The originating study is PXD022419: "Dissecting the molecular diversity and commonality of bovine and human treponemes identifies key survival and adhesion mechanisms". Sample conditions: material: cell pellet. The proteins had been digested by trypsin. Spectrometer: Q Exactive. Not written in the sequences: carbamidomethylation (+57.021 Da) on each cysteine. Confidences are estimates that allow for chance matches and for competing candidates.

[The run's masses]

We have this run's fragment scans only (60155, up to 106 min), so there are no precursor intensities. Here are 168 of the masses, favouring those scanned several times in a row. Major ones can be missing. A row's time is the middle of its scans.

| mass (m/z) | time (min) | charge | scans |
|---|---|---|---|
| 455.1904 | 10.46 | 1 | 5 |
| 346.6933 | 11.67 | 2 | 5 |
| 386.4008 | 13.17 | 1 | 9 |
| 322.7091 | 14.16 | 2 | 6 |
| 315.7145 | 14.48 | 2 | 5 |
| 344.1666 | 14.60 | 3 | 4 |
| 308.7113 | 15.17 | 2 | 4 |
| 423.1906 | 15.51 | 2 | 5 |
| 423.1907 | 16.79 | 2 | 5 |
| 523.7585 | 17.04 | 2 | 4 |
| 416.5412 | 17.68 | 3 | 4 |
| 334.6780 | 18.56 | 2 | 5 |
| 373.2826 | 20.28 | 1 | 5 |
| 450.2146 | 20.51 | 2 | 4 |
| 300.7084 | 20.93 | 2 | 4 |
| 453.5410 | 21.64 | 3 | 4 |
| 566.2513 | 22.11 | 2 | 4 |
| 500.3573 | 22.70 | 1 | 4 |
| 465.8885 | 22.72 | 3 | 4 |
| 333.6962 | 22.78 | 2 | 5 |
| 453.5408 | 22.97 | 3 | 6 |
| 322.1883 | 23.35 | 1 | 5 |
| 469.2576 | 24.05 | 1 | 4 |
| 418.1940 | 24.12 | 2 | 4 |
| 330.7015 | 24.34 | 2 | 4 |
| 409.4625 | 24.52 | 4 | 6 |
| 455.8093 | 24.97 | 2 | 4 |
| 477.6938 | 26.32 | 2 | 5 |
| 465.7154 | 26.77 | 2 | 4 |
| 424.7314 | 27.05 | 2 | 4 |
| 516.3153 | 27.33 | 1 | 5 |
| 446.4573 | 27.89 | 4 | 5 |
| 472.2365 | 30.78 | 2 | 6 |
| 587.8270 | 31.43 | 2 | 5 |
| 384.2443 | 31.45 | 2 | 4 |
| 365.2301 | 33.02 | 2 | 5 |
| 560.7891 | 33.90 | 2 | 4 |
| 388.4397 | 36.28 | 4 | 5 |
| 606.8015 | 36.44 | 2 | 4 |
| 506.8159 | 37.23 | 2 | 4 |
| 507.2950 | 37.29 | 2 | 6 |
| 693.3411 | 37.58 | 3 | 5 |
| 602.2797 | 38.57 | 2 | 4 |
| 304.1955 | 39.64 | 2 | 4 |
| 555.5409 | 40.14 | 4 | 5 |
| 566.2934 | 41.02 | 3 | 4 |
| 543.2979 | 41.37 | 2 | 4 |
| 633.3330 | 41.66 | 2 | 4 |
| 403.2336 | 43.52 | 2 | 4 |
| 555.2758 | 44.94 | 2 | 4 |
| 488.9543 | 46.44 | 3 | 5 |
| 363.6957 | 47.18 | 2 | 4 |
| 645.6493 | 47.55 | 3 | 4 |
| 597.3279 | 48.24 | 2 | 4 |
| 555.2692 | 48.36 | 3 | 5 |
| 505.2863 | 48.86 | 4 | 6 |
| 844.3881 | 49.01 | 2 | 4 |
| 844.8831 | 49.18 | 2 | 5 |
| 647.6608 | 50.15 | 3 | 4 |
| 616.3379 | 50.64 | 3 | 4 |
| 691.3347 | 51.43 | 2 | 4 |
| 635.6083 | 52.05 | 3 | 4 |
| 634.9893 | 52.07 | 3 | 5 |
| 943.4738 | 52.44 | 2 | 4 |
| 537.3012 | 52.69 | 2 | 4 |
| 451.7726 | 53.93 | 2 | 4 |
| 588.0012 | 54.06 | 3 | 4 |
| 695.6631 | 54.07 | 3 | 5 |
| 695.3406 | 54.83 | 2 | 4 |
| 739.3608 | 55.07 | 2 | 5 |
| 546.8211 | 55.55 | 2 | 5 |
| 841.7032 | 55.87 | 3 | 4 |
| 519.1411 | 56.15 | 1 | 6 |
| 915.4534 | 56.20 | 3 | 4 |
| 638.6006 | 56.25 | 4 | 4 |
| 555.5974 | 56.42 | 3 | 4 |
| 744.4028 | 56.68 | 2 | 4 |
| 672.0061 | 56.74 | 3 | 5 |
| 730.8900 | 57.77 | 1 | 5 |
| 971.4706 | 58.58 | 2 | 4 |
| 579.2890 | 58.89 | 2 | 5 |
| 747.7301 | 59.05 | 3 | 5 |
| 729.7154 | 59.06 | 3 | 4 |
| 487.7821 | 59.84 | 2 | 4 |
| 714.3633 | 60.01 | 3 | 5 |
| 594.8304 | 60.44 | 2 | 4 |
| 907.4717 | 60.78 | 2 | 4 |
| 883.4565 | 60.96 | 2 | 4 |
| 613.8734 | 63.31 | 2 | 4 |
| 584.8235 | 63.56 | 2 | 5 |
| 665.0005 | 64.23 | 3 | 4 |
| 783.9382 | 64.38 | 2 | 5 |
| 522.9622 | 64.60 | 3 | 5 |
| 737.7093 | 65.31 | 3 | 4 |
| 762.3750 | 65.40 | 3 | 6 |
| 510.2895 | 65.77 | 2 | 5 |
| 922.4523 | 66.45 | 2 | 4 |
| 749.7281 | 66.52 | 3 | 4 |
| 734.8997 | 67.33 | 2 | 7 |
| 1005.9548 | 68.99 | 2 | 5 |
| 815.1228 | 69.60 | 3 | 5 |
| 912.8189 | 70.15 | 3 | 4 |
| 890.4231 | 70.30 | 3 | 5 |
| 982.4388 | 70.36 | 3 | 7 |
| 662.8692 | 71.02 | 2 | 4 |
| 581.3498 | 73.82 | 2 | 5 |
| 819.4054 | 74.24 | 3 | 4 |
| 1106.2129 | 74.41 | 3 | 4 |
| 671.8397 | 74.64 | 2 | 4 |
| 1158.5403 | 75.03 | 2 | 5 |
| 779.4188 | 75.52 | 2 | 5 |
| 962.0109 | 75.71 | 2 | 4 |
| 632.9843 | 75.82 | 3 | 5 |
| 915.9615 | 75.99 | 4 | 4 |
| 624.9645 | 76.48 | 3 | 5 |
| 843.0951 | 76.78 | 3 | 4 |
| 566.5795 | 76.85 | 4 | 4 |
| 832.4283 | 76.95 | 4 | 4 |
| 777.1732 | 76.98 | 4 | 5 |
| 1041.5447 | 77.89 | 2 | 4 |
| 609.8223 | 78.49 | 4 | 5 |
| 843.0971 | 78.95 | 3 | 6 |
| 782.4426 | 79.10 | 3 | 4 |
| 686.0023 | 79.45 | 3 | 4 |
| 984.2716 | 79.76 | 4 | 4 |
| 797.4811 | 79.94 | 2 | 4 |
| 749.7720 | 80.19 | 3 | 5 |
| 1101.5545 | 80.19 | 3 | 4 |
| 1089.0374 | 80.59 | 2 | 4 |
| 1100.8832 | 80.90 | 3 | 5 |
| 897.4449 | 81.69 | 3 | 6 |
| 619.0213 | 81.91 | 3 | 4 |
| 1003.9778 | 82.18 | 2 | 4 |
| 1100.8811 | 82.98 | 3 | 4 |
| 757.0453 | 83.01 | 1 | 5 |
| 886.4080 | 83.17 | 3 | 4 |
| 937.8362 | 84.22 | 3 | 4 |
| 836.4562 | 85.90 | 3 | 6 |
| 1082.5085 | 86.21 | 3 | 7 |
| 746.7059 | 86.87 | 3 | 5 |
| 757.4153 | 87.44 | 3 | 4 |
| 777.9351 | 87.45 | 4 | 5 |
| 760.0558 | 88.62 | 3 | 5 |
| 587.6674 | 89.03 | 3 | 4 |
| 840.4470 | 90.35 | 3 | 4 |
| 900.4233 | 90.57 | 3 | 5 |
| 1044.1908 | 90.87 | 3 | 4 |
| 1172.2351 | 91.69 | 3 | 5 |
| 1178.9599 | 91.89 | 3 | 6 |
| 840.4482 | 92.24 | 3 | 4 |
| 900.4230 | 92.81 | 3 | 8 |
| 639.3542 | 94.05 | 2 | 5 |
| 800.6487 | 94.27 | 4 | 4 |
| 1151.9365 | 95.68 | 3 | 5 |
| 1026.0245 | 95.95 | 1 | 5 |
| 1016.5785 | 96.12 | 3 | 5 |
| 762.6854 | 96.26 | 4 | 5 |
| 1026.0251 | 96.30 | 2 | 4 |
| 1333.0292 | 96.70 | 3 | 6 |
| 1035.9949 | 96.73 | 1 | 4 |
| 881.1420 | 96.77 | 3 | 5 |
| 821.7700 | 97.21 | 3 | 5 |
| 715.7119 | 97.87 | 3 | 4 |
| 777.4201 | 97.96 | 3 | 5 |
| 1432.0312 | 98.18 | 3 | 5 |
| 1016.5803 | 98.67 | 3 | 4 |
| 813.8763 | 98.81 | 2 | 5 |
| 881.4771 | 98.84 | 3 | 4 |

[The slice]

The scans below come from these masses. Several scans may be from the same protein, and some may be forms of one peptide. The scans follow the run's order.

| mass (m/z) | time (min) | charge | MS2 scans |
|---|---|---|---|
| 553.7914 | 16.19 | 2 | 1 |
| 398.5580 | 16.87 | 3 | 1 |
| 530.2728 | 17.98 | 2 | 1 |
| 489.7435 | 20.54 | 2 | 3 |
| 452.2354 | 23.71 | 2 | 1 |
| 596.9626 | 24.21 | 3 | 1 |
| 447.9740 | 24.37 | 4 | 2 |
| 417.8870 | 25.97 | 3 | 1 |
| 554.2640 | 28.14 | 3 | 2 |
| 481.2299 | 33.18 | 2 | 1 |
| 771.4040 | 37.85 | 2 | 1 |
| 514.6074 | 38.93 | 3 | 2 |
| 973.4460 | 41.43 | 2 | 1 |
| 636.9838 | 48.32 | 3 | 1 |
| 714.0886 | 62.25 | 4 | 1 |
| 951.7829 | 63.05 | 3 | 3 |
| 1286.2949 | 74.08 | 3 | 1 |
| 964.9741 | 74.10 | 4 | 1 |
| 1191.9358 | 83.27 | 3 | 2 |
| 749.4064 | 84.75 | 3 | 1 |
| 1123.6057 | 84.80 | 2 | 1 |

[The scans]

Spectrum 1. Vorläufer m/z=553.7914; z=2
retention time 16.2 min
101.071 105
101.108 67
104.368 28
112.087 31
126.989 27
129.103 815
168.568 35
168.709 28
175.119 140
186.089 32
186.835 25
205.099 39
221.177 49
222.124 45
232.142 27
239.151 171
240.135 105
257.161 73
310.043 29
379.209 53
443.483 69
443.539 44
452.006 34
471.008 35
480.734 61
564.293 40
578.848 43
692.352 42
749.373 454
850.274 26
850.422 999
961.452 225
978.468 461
Identified fragments: 850.422 = y9 | 978.468 = y10 | 749.373 = y8 | 961.452 = y10-NH3 | 239.151 = b2-H2O | 175.119 = y1 | 240.135 = b2-NH3 | 101.071 = imm(Q) | 257.161 = b2 | 101.108 = a1 | 480.734 = y10-H2O++ | 379.209 = y3 | 692.352 = y7 | 564.293 = y5 | 205.099 = int(FG) | 186.089 = int(GQ) | 112.087 = imm(R-NH3) | 232.142 = y2
ID: KQTGGAGQFGR (very high, 99%)
From: Elongation factor G (fusA, A0A0B7GY56, Treponema phagedenis)

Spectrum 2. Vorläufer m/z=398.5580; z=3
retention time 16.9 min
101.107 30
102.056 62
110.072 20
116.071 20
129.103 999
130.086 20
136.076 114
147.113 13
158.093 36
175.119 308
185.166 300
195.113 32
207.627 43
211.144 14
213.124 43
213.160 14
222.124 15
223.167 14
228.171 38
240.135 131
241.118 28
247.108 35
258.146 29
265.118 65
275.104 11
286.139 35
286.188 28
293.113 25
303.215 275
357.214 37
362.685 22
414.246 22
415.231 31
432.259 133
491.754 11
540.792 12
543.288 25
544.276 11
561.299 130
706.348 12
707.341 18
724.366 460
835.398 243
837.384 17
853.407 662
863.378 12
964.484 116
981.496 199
Identified fragments: 853.407 = y6 | 724.366 = y5 | 175.119 = y1 | 185.166 = a2 | 303.215 = y2 | 835.398 = y6-H2O | 981.496 = y7 | 432.259 = y3 | 240.135 = int(KE-H2O) | 561.299 = y4 | 964.484 = y7-NH3 | 136.076 = imm(Y) | 265.118 = int(EY-CO) | 102.056 = imm(E) | 207.627 = y3-H2O++ | 228.171 = int(VK) | 357.214 = int(VKE) | 158.093 = y1-NH3 | 415.231 = y3-NH3 | 101.107 = imm(K) | 258.146 = int(KE) | 286.188 = y2-NH3 | 543.288 = y4-H2O | 293.113 = int(EY) | 414.246 = y3-H2O | 362.685 = y5++ | 707.341 = y5-NH3 | 213.160 = b2 | 540.792 = y8++ | 706.348 = y5-H2O | 275.104 = int(EY-H2O) | 544.276 = y4-NH3
ID: LVKEYEEKR (very high, 99%)
From: Elongation factor G (fusA, A0A0B7GY56, Treponema phagedenis)

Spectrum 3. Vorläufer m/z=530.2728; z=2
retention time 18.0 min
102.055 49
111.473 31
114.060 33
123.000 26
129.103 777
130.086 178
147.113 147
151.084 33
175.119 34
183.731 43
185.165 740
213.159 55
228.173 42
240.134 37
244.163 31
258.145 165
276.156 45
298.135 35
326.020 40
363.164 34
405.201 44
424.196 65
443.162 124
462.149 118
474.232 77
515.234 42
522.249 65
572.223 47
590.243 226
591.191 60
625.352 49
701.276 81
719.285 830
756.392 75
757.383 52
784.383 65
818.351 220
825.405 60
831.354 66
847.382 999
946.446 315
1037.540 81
Against scan 2, the neutral mass is about 134.12 Da lighter. Shared peaks include scan 2's b2. Shifted by that mass: scan 2's y5 to 590.243 (y4 here), y6 to 719.285 (y5 here), y7 to 847.382 (y6 here).
Identified fragments: 847.382 = y6 | 719.285 = y5 | 129.103 = y1-H2O | 185.165 = a2 | 946.446 = y7 | 590.243 = y4 | 130.086 = y1-NH3 | 258.145 = y2-H2O | 147.113 = y1 | 701.276 = y5-H2O | 756.392 = a6 | 784.383 = b6 | 424.196 = y6++ | 213.159 = b2 | 102.055 = imm(E) | 276.156 = y2 | 228.173 = int(VK)
ID: LVKEYEEK plus a sodium ion in place of a proton (+21.982 Da), site not determined (high, 90%)
From: Elongation factor G (fusA, A0A0B7GY56, Treponema phagedenis)

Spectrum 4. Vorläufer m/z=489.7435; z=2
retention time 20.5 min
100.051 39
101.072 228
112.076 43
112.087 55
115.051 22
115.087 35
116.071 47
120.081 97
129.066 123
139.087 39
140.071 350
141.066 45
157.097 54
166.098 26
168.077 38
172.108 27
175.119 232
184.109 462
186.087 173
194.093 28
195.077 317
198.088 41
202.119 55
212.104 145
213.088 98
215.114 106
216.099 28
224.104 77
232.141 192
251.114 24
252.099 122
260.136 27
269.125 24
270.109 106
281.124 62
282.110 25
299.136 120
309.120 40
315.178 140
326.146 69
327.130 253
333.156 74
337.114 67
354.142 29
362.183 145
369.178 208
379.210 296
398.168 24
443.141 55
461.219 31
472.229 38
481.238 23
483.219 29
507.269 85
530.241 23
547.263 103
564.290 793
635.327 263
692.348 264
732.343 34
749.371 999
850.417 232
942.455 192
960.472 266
Compared with scan 1, this peptide measures about 128.10 Da lighter. Shared peaks include scan 1's y1, y2, y3, y5, y7, y8 and y9.
Identified fragments: 749.371 = y8 | 564.290 = y5 | 379.210 = y3 | 692.348 = y7 | 635.327 = y6 | 327.130 = b4-NH3 | 175.119 = y1 | 850.417 = y9 | 101.072 = a1 | 232.141 = y2 | 186.087 = int(GQ) | 362.183 = y3-NH3 | 212.104 = b2-H2O | 129.066 = int(GA) | 215.114 = y2-NH3 | 270.109 = b3-NH3 | 547.263 = y5-NH3 | 213.088 = b2-NH3 | 120.081 = imm(F) | 507.269 = y4 | 333.156 = int(GQF) | 326.146 = b4-H2O | 202.119 = a2 | 112.087 = imm(R-NH3) | 198.088 = int(TGG-H2O) | 732.343 = y8-NH3 | 216.099 = int(TGG) | 269.125 = b3-H2O | 398.168 = b5-NH3 | 115.051 = int(GG)
ID: QTGGAGQFGR (very high, 99%)
From: Elongation factor G (fusA, A0A0B7GY56, Treponema phagedenis)

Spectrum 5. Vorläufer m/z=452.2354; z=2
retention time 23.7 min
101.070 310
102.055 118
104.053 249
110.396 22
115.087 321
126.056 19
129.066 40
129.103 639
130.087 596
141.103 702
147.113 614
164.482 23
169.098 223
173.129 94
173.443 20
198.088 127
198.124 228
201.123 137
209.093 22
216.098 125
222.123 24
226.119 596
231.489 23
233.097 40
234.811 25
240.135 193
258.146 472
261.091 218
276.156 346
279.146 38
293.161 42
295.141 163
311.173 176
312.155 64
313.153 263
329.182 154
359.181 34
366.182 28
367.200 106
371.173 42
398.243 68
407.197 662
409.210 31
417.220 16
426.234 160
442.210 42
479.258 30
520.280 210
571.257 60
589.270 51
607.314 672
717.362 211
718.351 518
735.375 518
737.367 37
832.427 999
Identified fragments: 832.427 = y7 | 141.103 = a2 | 607.314 = y5 | 407.197 = y3 | 129.103 = y1-H2O | 147.113 = y1 | 130.087 = y1-NH3 | 226.119 = int(PQ) | 735.375 = y6 | 718.351 = y6-NH3 | 258.146 = y2-H2O | 276.156 = y2 | 101.070 = imm(Q) | 313.153 = int(PQS) | 104.053 = imm(M) | 198.124 = int(PQ-CO) | 169.098 = b2 | 261.091 = int(ME) | 717.362 = y6-H2O | 520.280 = y4 | 311.173 = int(QSI-H2O) | 295.141 = int(PQS-H2O) | 426.234 = int(PQSI) | 329.182 = int(QSI) | 201.123 = int(SI) | 198.088 = int(QS-H2O) | 216.098 = int(QS) | 102.055 = imm(E) | 173.129 = int(SI-CO) | 233.097 = int(ME-CO) | 279.146 = b3-H2O | 359.181 = y6-H2O++ | 479.258 = b5-H2O | 366.182 = b4-H2O
ID: APQSIMEK (very high, 99%)
From: Elongation factor G (fusA, A0A0B7GY56, Treponema phagedenis)

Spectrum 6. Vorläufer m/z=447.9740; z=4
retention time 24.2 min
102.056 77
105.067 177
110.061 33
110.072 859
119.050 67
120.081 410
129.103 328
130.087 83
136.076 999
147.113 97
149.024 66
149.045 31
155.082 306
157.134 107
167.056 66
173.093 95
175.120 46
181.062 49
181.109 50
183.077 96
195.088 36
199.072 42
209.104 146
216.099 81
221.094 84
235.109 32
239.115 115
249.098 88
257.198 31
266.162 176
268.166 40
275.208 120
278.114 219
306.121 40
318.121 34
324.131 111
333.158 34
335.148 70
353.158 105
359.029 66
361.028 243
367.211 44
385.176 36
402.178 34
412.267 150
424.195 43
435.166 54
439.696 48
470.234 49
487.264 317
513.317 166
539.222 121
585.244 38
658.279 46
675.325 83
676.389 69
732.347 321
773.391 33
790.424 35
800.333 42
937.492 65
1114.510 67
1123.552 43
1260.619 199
Identified fragments: 136.076 = imm(Y) | 110.072 = imm(H) | 120.081 = imm(F) | 129.103 = y1-H2O | 1260.619 = y10 | 266.162 = int(HK) | 513.317 = y4 | 412.267 = y3 | 209.104 = int(HA) | 275.208 = y2 | 239.115 = int(TH) | 324.131 = int(HAD) | 353.158 = int(SQH) | 147.113 = y1 | 183.077 = b2-H2O | 173.093 = a2 | 130.087 = y1-NH3 | 216.099 = int(SQ) | 102.056 = a1 | 335.148 = int(SQH-H2O) | 676.389 = y5 | 937.492 = y7 | 181.109 = int(HA-CO) | 367.211 = int(THK) | 424.195 = int(SQHA) | 1123.552 = y9 | 790.424 = y6 | 402.178 = int(YTH) | 773.391 = y6-NH3 | 257.198 = y2-H2O
ID: EAISQHADFNYTHKK (very high, 99%)
From: Elongation factor G (fusA, A0A0B7GY56, Treponema phagedenis)
Probably mixed in: YGGMPNTR (2+), giving 175.120 = y1 | 221.094 = b2 | 278.114 = b3 | 487.264 = y4 | 675.325 = y6 | 732.347 = y7

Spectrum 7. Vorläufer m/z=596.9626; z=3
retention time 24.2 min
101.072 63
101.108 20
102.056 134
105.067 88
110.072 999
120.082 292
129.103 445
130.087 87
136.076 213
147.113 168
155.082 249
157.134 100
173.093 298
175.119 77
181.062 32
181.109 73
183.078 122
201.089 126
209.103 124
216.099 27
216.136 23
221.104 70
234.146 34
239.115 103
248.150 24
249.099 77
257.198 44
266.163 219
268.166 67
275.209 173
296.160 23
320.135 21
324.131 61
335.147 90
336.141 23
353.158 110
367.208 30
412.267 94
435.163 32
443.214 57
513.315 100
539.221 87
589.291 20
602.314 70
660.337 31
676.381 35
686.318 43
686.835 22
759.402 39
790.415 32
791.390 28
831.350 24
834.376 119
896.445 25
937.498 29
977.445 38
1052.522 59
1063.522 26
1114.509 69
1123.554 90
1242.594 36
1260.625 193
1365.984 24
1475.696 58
The same neutral mass as scan 6, at another charge and at about the same time. The peaks in common include that scan's y2, y3, y4, y5, y6, y7, y9 and y10.
Identified fragments: 110.072 = imm(H) | 129.103 = y1-H2O | 173.093 = a2 | 120.082 = imm(F) | 266.163 = int(HK) | 136.076 = imm(Y) | 1260.625 = y10 | 275.209 = y2 | 147.113 = y1 | 102.056 = a1 | 201.089 = b2 | 209.103 = int(HA) | 183.078 = b2-H2O | 834.376 = b8-H2O | 353.158 = int(SQH) | 239.115 = int(TH) | 513.315 = y4 | 412.267 = y3 | 335.147 = int(SQH-H2O) | 1123.554 = y9 | 130.087 = y1-NH3 | 181.109 = int(HA-CO) | 221.104 = int(TH-H2O) | 101.072 = imm(Q) | 324.131 = int(HAD) | 1052.522 = y8 | 1475.696 = y12 | 257.198 = y2-H2O | 686.318 = y11-NH3++ | 1242.594 = y10-H2O | 676.381 = y5 | 790.415 = y6 | 367.208 = int(THK) | 937.498 = y7 | 216.099 = int(SQ) | 296.160 = b3-H2O | 101.108 = imm(K)
ID: EAISQHADFNYTHKK (very high, 99%)
From: Elongation factor G (fusA, A0A0B7GY56, Treponema phagedenis)

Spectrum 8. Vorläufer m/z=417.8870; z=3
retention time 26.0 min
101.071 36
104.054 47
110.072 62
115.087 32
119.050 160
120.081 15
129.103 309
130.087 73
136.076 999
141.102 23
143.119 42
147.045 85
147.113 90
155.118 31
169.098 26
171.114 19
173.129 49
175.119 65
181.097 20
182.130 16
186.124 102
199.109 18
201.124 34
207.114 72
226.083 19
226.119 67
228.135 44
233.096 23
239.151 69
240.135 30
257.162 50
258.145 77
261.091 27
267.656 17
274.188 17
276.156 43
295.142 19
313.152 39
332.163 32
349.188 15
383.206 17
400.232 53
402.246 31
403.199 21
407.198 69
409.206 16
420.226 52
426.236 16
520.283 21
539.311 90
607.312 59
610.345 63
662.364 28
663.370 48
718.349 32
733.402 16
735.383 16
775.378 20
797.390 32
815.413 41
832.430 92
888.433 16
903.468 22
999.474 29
Compared with scan 5, the neutral mass is about 348.18 Da heavier. Recurring here: that scan's y1, y2, y3, y4, y5, y6 and y7.
Identified fragments: 136.076 = imm(Y) | 129.103 = y1-H2O | 186.124 = int(GK) | 832.430 = y7 | 147.113 = y1 | 258.145 = y2-H2O | 130.087 = y1-NH3 | 407.198 = y3 | 226.119 = int(PQ) | 607.312 = y5 | 420.226 = b4 | 257.162 = int(GKA) | 173.129 = int(SI-CO) | 104.054 = imm(M) | 276.156 = y2 | 313.152 = int(PQS) | 101.071 = imm(Q) | 201.124 = int(SI) | 332.163 = b3-NH3 | 718.349 = y6-NH3 | 261.091 = int(ME) | 169.098 = int(AP) | 141.102 = int(AP-CO) | 233.096 = int(ME-CO) | 903.468 = y8 | 403.199 = b4-NH3 | 520.283 = y4 | 295.142 = int(PQS-H2O) | 426.236 = int(PQSI) | 735.383 = y6 | 349.188 = b3
ID: YGKAPQSIMEK (very high, 99%)
From: Elongation factor G (fusA, A0A0B7GY56, Treponema phagedenis)
Probably mixed in: AYQDYAHQVR (3+), giving 175.119 = y1 | 274.188 = y2 | 402.246 = y3 | 539.311 = y4 | 610.345 = y5 | 888.433 = y7

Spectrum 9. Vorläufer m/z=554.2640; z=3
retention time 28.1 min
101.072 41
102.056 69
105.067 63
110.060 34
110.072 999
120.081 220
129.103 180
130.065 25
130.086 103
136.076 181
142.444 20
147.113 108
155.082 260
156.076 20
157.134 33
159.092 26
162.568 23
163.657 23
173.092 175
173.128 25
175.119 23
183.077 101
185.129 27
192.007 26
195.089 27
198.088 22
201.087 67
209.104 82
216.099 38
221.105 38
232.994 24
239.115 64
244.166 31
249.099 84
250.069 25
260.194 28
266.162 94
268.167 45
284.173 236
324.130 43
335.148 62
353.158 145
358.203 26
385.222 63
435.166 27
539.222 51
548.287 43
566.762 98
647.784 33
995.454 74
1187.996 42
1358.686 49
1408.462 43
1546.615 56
Relative to scan 7, this peptide measures about 128.10 Da lighter. The peaks in common include scan 7's b2 and y1. Shifted by that mass: that scan's y3 to 284.173 (y2 here), y4 to 385.222 (y3 here), y5 to 548.287 (y4 here), y9 to 995.454 (y8 here).
Identified fragments: 110.072 = imm(H) | 284.173 = y2 | 120.081 = imm(F) | 136.076 = imm(Y) | 129.103 = y1-H2O | 173.092 = a2 | 353.158 = int(SQH) | 147.113 = y1 | 130.086 = y1-NH3 | 183.077 = b2-H2O | 566.762 = y9++ | 266.162 = y2-H2O | 209.104 = int(HA) | 995.454 = y8 | 102.056 = a1 | 201.087 = b2 | 239.115 = int(TH) | 385.222 = y3 | 335.148 = int(SQH-H2O) | 548.287 = y4 | 324.130 = int(HAD) | 101.072 = imm(Q) | 221.105 = int(TH-H2O) | 216.099 = int(SQ) | 157.134 = int(AI-CO) | 185.129 = int(AI) | 198.088 = int(SQ-H2O)
ID: EAISQHADFNYTHK (very high, 99%)
From: Elongation factor G (fusA, A0A0B7GY56, Treponema phagedenis)

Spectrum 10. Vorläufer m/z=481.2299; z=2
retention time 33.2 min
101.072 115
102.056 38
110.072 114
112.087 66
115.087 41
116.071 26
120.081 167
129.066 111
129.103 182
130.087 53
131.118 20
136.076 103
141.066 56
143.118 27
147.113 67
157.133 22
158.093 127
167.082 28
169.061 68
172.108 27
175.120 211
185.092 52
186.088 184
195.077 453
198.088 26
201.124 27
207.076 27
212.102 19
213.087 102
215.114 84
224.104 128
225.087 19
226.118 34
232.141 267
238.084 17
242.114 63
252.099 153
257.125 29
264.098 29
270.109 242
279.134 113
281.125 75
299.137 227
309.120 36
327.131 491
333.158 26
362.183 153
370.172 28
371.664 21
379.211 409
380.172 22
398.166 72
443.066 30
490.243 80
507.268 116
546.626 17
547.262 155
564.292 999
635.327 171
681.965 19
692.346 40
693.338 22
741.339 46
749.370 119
Compared with scan 4, this peptide measures about 17.03 Da lighter. Shared peaks include scan 4's y1, y2, y3, y4, y5, y6, y7 and y8.
Identified fragments: 564.292 = y5 | 327.131 = b4 | 195.077 = b2-H2O | 379.211 = y3 | 232.141 = y2 | 270.109 = b3 | 299.137 = a4 | 175.120 = y1 | 186.088 = int(GQ) | 635.327 = y6 | 120.081 = imm(F) | 547.262 = y5-NH3 | 252.099 = b3-H2O | 362.183 = y3-NH3 | 158.093 = y1-NH3 | 749.370 = y8 | 507.268 = y4 | 101.072 = imm(Q) | 129.066 = int(GA) | 213.087 = b2 | 215.114 = y2-NH3 | 490.243 = y4-NH3 | 398.166 = b5 | 112.087 = imm(R-NH3) | 242.114 = a3 | 185.092 = a2 | 692.346 = y7 | 309.120 = b4-H2O | 257.125 = int(AGQ) | 370.172 = a5 | 333.158 = int(GQF)
ID: [Gln->pyro-Glu]-QTGGAGQFGR (very high, 99%)
From: Elongation factor G (fusA, A0A0B7GY56, Treponema phagedenis)

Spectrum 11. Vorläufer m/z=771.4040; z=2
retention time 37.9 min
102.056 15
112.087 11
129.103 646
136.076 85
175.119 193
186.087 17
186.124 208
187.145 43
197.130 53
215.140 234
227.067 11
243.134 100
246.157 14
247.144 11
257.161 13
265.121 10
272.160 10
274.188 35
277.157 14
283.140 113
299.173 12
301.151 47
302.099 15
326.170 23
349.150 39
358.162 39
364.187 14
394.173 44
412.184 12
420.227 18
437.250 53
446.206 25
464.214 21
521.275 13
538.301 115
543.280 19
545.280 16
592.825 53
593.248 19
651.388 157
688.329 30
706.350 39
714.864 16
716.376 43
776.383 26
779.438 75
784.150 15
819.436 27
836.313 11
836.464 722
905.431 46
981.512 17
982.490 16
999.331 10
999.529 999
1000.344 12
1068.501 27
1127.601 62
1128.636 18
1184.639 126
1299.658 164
Identified fragments: 999.529 = y8 | 836.464 = y7 | 215.140 = a2 | 186.124 = int(GK) | 175.119 = y1 | 1299.658 = y11 | 651.388 = y5 | 1184.639 = y10 | 538.301 = y4 | 243.134 = b2 | 136.076 = imm(Y) | 779.438 = y6 | 1127.601 = y9 | 592.825 = y10++ | 437.250 = y3 | 301.151 = int(DGK) | 358.162 = b3 | 706.350 = b6 | 349.150 = int(YGQ) | 274.188 = y2 | 688.329 = b6-H2O | 819.436 = y7-NH3 | 446.206 = b8++ | 464.214 = int(DGKY) | 543.280 = b5 | 420.227 = y3-NH3 | 186.087 = int(GQ) | 981.512 = y8-H2O | 714.864 = y12++ | 982.490 = y8-NH3 | 102.056 = imm(E) | 302.099 = int(EDG) | 364.187 = int(TYV) | 521.275 = y4-NH3 | 257.161 = y2-NH3 | 299.173 = int(GQL) | 112.087 = imm(R-NH3) | 265.121 = int(TY)
ID: LEDGKYGQLTYVR (very high, 99%)
From: Elongation factor G (fusA, A0A0B7GY56, Treponema phagedenis)

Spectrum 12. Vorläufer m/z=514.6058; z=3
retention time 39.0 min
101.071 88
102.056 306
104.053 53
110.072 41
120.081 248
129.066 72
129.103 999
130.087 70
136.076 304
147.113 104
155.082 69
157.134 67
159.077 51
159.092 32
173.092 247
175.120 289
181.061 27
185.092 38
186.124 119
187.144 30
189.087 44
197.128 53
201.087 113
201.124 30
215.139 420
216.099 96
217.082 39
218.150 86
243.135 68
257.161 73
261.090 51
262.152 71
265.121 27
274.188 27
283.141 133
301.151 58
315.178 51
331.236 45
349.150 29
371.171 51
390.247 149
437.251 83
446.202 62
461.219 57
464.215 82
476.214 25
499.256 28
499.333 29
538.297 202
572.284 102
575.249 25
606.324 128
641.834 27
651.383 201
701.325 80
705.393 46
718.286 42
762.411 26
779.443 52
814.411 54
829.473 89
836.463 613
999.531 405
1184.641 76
Same neutral mass as scan 11, in a different charge state. Shared peaks include scan 11's y2, y3, y4, y5, y6, y7, y8 and y10.
Identified fragments: 836.463 = y7 | 215.139 = a2 | 999.531 = y8 | 102.056 = imm(E) | 136.076 = imm(Y) | 175.120 = y1 | 538.297 = y4 | 651.383 = y5 | 101.071 = imm(Q) | 437.251 = y3 | 464.215 = int(DGKY) | 1184.641 = y10 | 257.161 = y2-NH3 | 243.135 = b2 | 301.151 = int(DGK) | 779.443 = y6 | 349.150 = int(YGQ) | 641.834 = y11-NH3++ | 274.188 = y2 | 762.411 = y6-NH3
ID: LEDGKYGQLTYVR (very high, 99%)
From: Elongation factor G (fusA, A0A0B7GY56, Treponema phagedenis)

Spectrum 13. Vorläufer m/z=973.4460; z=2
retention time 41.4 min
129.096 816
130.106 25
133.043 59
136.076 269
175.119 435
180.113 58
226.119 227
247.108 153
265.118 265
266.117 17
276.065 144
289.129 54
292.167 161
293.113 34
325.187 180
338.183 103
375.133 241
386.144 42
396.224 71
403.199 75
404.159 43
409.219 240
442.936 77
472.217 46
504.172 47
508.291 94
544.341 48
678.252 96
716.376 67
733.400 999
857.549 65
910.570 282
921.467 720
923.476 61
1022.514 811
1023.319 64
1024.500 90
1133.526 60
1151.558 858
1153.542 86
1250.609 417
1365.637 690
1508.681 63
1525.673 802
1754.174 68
Identified fragments: 733.400 = y6 | 1151.558 = y10 | 1022.514 = y9 | 1525.673 = y13 | 921.467 = y8 | 1365.637 = y12 | 175.119 = y1 | 1250.609 = y11 | 136.076 = imm(Y) | 265.118 = a2 | 375.133 = int(CDV) | 409.219 = y3 | 226.119 = int(PQ) | 325.187 = int(PQV) | 292.167 = int(YK) | 276.065 = int(CD) | 338.183 = y2 | 678.252 = b5-H2O | 508.291 = y4 | 403.199 = b3-H2O | 396.224 = int(PQVA) | 716.376 = y6-NH3 | 1508.681 = y13-NH3 | 1133.526 = y10-H2O | 133.043 = imm(C(cam)) | 404.159 = int(KCD) | 293.113 = b2
ID: EYKCDVETGMPQVAYR (very high, 99%)
From: Elongation factor G (fusA, A0A0B7GY56, Treponema phagedenis)

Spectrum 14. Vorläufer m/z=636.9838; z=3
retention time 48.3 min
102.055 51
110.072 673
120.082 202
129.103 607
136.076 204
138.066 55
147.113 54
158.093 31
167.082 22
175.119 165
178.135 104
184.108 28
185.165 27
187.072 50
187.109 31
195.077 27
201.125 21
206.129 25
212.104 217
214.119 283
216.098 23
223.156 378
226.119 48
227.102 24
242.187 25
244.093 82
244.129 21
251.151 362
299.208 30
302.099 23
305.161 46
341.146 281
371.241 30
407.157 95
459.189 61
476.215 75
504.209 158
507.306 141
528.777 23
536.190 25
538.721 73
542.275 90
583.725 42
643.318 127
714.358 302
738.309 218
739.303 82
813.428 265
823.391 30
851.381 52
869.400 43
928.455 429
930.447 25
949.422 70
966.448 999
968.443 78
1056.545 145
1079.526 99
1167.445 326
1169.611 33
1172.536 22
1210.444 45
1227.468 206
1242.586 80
Identified fragments: 966.448 = y8 | 214.119 = b3 | 341.146 = int(PNE) | 136.076 = imm(Y) | 120.082 = imm(F) | 175.119 = y1 | 504.209 = int(PNEY) | 507.306 = y4 | 1079.526 = y9 | 407.157 = int(NEY) | 1242.586 = y10 | 949.422 = y8-NH3 | 851.381 = y7-H2O | 102.055 = imm(E) | 305.161 = y2-NH3 | 869.400 = y7 | 158.093 = y1-NH3
ID: GGVIPNEYIPSCDKGFR (high, 90%)
From: Elongation factor G (fusA, A0A0B7GY56, Treponema phagedenis)
Probably mixed in: HLGEEGDIKDVATGYFR (3+), giving 251.151 = b2 | 542.275 = y4 | 643.318 = y5 | 714.358 = y6 | 738.309 = b7 | 813.428 = y7 | 928.455 = y8 | 1056.545 = y9

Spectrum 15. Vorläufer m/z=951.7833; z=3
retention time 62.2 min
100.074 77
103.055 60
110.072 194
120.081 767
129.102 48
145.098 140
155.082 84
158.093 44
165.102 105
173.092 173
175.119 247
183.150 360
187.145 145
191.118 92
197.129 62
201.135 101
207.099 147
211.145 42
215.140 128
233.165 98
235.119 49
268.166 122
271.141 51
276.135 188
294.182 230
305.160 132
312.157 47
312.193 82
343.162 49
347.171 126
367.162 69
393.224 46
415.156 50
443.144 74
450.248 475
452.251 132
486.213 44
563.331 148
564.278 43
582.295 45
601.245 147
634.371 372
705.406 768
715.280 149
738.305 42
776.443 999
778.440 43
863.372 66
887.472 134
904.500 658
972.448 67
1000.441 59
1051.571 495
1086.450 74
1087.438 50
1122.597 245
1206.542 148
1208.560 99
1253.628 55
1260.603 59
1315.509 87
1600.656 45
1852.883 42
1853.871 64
Identified fragments: 776.443 = y8 | 705.406 = y7 | 120.081 = imm(F) | 904.500 = y9 | 1051.571 = y10 | 450.248 = y4 | 634.371 = y6 | 175.119 = y1 | 1122.597 = y11 | 110.072 = imm(H) | 276.135 = int(FQ) | 173.092 = b2 | 563.331 = y5 | 601.245 = int(PVDSSD) | 187.145 = int(TI-CO) | 145.098 = a2 | 887.472 = y9-NH3 | 305.160 = y2-NH3 | 215.140 = int(TI) | 347.171 = int(AFQ) | 268.166 = b3-H2O | 155.082 = b2-H2O | 1853.871 = y18 | 197.129 = int(PV) | 1000.441 = b9 | 1253.628 = y12 | 271.141 = int(QAA) | 415.156 = int(NDGQ) | 343.162 = int(IND) | 235.119 = int(HP) | 312.157 = int(PVD) | 393.224 = y3 | 158.093 = y1-NH3 | 486.213 = int(GQYH)
ID: ATINDGQYHPVDSSDMAFQAAAIGAFR (very high, 99%)
From: Elongation factor G (fusA, A0A0B7GY56, Treponema phagedenis)

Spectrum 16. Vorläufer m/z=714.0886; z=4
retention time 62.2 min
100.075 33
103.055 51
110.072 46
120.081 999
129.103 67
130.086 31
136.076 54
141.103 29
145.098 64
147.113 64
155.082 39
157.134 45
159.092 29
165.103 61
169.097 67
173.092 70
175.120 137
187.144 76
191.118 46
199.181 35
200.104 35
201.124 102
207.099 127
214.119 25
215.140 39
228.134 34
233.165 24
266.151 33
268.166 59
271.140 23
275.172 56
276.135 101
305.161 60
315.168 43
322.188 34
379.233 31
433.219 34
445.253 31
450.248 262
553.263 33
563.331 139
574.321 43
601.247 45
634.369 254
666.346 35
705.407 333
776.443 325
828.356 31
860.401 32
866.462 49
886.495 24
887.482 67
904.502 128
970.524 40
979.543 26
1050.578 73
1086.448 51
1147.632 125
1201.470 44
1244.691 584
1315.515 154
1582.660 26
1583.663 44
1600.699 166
Same neutral mass as scan 15, at another charge and at about the same time. Recurring here: that scan's b2, y1, y4, y5, y6, y7, y8 and y9.
Identified fragments: 120.081 = imm(F) | 705.407 = y7 | 776.443 = y8 | 450.248 = y4 | 634.369 = y6 | 1600.699 = b15 | 563.331 = y5 | 175.120 = y1 | 904.502 = y9 | 276.135 = int(FQ) | 187.144 = int(TI-CO) | 173.092 = b2 | 887.482 = y9-NH3 | 145.098 = a2 | 305.161 = y2-NH3 | 268.166 = b3-H2O | 136.076 = imm(Y) | 110.072 = imm(H) | 601.247 = int(PVDSSD) | 1583.663 = b15-NH3 | 155.082 = b2-H2O | 215.140 = int(TI) | 200.104 = int(QA) | 433.219 = y4-NH3 | 228.134 = int(IN) | 322.188 = y2 | 214.119 = int(AAA) | 271.140 = int(QAA)
ID: ATINDGQYHPVDSSDMAFQAAAIGAFR (high, 90%)
From: Elongation factor G (fusA, A0A0B7GY56, Treponema phagedenis)

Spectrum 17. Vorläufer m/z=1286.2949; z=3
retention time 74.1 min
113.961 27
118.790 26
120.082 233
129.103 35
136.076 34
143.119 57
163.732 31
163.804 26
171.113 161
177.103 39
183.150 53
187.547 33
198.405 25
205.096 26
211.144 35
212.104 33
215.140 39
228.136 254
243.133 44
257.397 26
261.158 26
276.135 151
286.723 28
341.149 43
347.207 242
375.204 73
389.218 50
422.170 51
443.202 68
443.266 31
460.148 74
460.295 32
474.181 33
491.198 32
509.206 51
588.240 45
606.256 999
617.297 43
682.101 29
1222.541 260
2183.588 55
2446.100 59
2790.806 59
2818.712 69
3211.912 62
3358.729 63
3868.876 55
Identified fragments: 606.256 = y5 | 1222.541 = y10 | 228.136 = b3 | 347.207 = a4 | 120.082 = imm(F) | 171.113 = b2 | 276.135 = int(AGF) | 460.148 = int(PSCD) | 375.204 = b4 | 143.119 = a2 | 183.150 = int(PI-CO) | 509.206 = y4 | 422.170 = y3 | 389.218 = int(AGFI) | 588.240 = y5-H2O | 243.133 = int(IE) | 617.297 = int(PNEYI) | 215.140 = int(IT) | 177.103 = int(GF-CO) | 211.144 = int(PI) | 129.103 = y1-H2O | 136.076 = imm(Y) | 212.104 = int(PN) | 474.181 = int(TEQD) | 491.198 = y4-H2O | 205.096 = int(GF) | 261.158 = int(FI)
ID: VAGFIEPITEQDYEFVDNIKGGVIPNEYIPSCDK (low, 60%); else none of these (low, 40%)
From: Elongation factor G (fusA, A0A0B7GY56, Treponema phagedenis), if the peptide is right

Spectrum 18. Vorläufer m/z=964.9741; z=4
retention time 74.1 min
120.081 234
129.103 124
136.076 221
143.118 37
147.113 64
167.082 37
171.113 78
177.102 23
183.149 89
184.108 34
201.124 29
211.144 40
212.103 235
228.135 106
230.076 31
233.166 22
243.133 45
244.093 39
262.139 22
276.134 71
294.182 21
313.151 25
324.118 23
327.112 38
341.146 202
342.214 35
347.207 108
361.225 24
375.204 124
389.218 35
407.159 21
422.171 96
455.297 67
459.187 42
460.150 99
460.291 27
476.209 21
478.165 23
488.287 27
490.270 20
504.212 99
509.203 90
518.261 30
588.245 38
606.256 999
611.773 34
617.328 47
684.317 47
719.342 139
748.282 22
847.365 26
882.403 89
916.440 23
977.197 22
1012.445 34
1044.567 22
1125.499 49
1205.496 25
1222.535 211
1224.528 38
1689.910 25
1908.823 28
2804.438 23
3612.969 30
Identified fragments: 606.256 = y5 | 212.103 = int(PN) | 120.081 = imm(F) | 136.076 = imm(Y) | 1222.535 = y10 | 341.146 = int(PNE) | 719.342 = y6 | 375.204 = b4 | 129.103 = y1-H2O | 347.207 = a4 | 228.135 = b3 | 460.150 = int(PSCD) | 504.212 = int(PNEY) | 422.171 = y3 | 509.203 = y4 | 183.149 = int(PI-CO) | 882.403 = y7 | 171.113 = b2 | 276.134 = int(AGF) | 147.113 = y1 | 1125.499 = y9 | 617.328 = b6 | 684.317 = int(PITEQD) | 243.133 = int(IE) | 211.144 = int(PI) | 244.093 = int(QD) | 588.245 = y5-H2O | 143.118 = a2 | 389.218 = int(AGFI) | 342.214 = int(KGGV) | 184.108 = int(PN-CO) | 611.773 = y10++ | 230.076 = int(DN) | 460.291 = a5 | 488.287 = b5 | 262.139 = y2 | 407.159 = int(QDY)
ID: VAGFIEPITEQDYEFVDNIKGGVIPNEYIPSCDK (high, 90%)
From: Elongation factor G (fusA, A0A0B7GY56, Treponema phagedenis)

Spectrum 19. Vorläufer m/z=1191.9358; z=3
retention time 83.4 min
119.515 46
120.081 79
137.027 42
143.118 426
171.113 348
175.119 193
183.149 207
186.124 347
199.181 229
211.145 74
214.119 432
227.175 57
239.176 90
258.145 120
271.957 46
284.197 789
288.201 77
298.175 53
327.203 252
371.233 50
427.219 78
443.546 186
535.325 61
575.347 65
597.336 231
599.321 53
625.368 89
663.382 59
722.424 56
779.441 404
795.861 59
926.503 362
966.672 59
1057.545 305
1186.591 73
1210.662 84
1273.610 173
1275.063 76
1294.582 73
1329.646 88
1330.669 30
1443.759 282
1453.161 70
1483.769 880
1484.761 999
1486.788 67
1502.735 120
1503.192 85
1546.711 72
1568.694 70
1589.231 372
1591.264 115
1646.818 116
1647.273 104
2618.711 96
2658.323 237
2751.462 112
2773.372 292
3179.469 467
Identified fragments: 1484.761 = y13 isotope | 1483.769 = y13 | 284.197 = b3 | 143.118 = a2 | 779.441 = y7 | 1589.231 = y28++ | 926.503 = y8 | 171.113 = b2 | 1057.545 = y9 | 2773.372 = y24 | 2658.323 = y23 | 199.181 = int(II-CO) | 183.149 = int(PL-CO) | 175.119 = y1 | 1273.610 = y11 | 1329.646 = y23++ | 120.081 = imm(F) | 427.219 = int(PLSE) | 288.201 = y2 | 211.145 = int(PL) | 1186.591 = y10 | 575.347 = y5 | 227.175 = int(II) | 722.424 = y6 | 298.175 = int(PLS)
ID: GIIISSTEDEQFTRVDAEVPLSEMFGFSTVLR (high, 90%)
From: Elongation factor G (fusA, A0A0B7GY56, Treponema phagedenis)
Probably mixed in: NVLANIDAEPQVDEVLQLFQK (2+), giving 214.119 = b2 | 327.203 = b3 | 535.325 = y4 | 625.368 = b6 | 663.382 = y5

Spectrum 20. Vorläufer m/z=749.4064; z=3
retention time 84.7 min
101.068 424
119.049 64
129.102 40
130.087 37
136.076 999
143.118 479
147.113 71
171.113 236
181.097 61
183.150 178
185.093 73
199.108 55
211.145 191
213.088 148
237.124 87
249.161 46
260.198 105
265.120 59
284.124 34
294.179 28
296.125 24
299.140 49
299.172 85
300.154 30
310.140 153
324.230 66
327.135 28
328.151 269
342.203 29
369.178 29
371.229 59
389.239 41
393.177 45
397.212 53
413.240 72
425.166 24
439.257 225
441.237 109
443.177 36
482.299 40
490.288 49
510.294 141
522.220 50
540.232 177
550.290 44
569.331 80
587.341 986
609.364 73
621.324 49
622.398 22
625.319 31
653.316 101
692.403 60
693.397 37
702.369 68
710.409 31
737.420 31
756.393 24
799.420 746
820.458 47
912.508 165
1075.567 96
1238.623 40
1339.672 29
Identified fragments: 136.076 = imm(Y) | 587.341 = y5 | 799.420 = y7 | 143.118 = a2 | 328.151 = int(PTE) | 171.113 = b2 | 439.257 = int(PLLD) | 211.145 = int(PL) | 183.150 = int(PL-CO) | 540.232 = int(PDPTE) | 912.508 = y8 | 310.140 = int(PDP) | 213.088 = int(PD) | 510.294 = int(PLLDA) | 441.237 = int(PTEI) | 260.198 = y2 | 653.316 = int(PDPTEI) | 1075.567 = y9 | 237.124 = int(TY-CO) | 299.172 = b3 | 569.331 = y5-H2O | 185.093 = int(PD-CO) | 609.364 = int(PLLDAV) | 413.240 = int(LLDA) | 147.113 = y1 | 702.369 = y6 | 324.230 = int(PLL) | 181.097 = int(PT-H2O) | 265.120 = int(TY) | 371.229 = y3-H2O | 199.108 = int(PT) | 299.140 = int(YY-CO) | 490.288 = y4 | 389.239 = y3 | 1238.623 = y10 | 129.102 = y1-H2O | 130.087 = y1-NH3 | 443.177 = int(DPTE) | 737.420 = b7 | 300.154 = int(LDA) | 342.203 = int(LLD) | 1339.672 = y11 | 327.135 = int(YY) | 622.398 = b6
ID: GIQPLLDAVTYYLPDPTEIK (very high, 99%)
From: Elongation factor G (fusA, A0A0B7GY56, Treponema phagedenis)

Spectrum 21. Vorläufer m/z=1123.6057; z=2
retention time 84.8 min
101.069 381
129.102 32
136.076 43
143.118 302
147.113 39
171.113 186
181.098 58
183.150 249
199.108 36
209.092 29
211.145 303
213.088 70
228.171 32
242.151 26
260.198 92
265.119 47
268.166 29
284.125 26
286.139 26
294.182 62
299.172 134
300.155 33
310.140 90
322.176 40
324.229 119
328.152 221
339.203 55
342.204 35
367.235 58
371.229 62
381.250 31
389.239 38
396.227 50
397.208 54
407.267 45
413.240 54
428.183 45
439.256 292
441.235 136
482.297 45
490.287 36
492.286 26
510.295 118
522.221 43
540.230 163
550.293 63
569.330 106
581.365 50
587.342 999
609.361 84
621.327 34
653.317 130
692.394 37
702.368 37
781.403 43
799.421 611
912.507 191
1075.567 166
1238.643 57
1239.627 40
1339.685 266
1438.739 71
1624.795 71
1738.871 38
Same neutral mass as scan 20, at another charge and at about the same time. Recurring here: scan 20's y4, y5, y6, y7, y8, y9, y10 and y11.
Identified fragments: 587.342 = y5 | 799.421 = y7 | 211.145 = int(PL) | 143.118 = a2 | 439.256 = int(PLLD) | 1339.685 = y11 | 183.150 = int(PL-CO) | 328.152 = int(PTE) | 912.507 = y8 | 171.113 = b2 | 1075.567 = y9 | 540.230 = int(PDPTE) | 441.235 = int(PTEI) | 299.172 = b3 | 653.317 = int(PDPTEI) | 324.229 = int(PLL) | 510.295 = int(PLLDA) | 569.330 = y5-H2O | 260.198 = y2 | 310.140 = int(PDP) | 609.361 = int(PLLDAV) | 1624.795 = y14 | 1438.739 = y12 | 213.088 = int(PD) | 371.229 = y3-H2O | 181.098 = int(PT-H2O) | 1238.643 = y10 | 339.203 = int(IQP) | 413.240 = int(LLDA) | 396.227 = b4 | 265.119 = int(TY) | 428.183 = int(TYY) | 136.076 = imm(Y) | 781.403 = y7-H2O | 147.113 = y1 | 389.239 = y3 | 702.368 = y6 | 199.108 = int(PT) | 490.287 = y4 | 342.204 = int(LLD) | 300.155 = int(LDA) | 129.102 = y1-H2O | 242.151 = int(IQ) | 492.286 = b5-NH3 | 286.139 = int(DAV)
ID: GIQPLLDAVTYYLPDPTEIK (very high, 99%)
From: Elongation factor G (fusA, A0A0B7GY56, Treponema phagedenis)

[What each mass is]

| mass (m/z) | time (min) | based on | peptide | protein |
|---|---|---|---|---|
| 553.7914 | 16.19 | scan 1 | KQTGGAGQFGR | fusA |
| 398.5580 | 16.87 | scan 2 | LVKEYEEKR | fusA |
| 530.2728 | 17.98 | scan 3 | LVKEYEEK and a sodium ion in place of a proton (+21.982 Da), position not fixed by the fragments | fusA |
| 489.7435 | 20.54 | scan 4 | QTGGAGQFGR | fusA |
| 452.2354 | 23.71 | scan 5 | APQSIMEK | fusA |
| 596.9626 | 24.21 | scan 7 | EAISQHADFNYTHKK | fusA |
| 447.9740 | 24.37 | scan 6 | EAISQHADFNYTHKK | fusA |
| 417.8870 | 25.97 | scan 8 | YGKAPQSIMEK | fusA |
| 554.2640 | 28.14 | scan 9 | EAISQHADFNYTHK | fusA |
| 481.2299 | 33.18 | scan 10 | [Gln->pyro-Glu]-QTGGAGQFGR | fusA |
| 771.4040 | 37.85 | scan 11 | LEDGKYGQLTYVR | fusA |
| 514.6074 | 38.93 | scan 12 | LEDGKYGQLTYVR | fusA |
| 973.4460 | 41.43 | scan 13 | EYKCDVETGMPQVAYR | fusA |
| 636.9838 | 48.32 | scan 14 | GGVIPNEYIPSCDKGFR | fusA |
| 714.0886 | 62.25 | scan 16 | ATINDGQYHPVDSSDMAFQAAAIGAFR | fusA |
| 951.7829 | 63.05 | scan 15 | ATINDGQYHPVDSSDMAFQAAAIGAFR | fusA |
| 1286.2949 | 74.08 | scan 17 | VAGFIEPITEQDYEFVDNIKGGVIPNEYIPSCDK (uncertain) | fusA, if the peptide is right |
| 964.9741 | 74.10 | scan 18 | VAGFIEPITEQDYEFVDNIKGGVIPNEYIPSCDK | fusA |
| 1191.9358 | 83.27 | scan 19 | GIIISSTEDEQFTRVDAEVPLSEMFGFSTVLR | fusA |
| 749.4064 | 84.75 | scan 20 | GIQPLLDAVTYYLPDPTEIK | fusA |
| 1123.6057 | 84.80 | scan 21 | GIQPLLDAVTYYLPDPTEIK | fusA |

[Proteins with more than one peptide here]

- Scans 1, 2, 3, 4, 5, 6, 7, 8, 9, 10, 11, 12, 13, 14, 15, 16, 18, 19, 20 and 21: 15 peptides of Elongation factor G (fusA, A0A0B7GY56, Treponema phagedenis). These scans cover residues 266-285, 315-327, 465-542, 560-586, 624-655 and 671-690 of its 695 residues. Scan 17 may belong here too.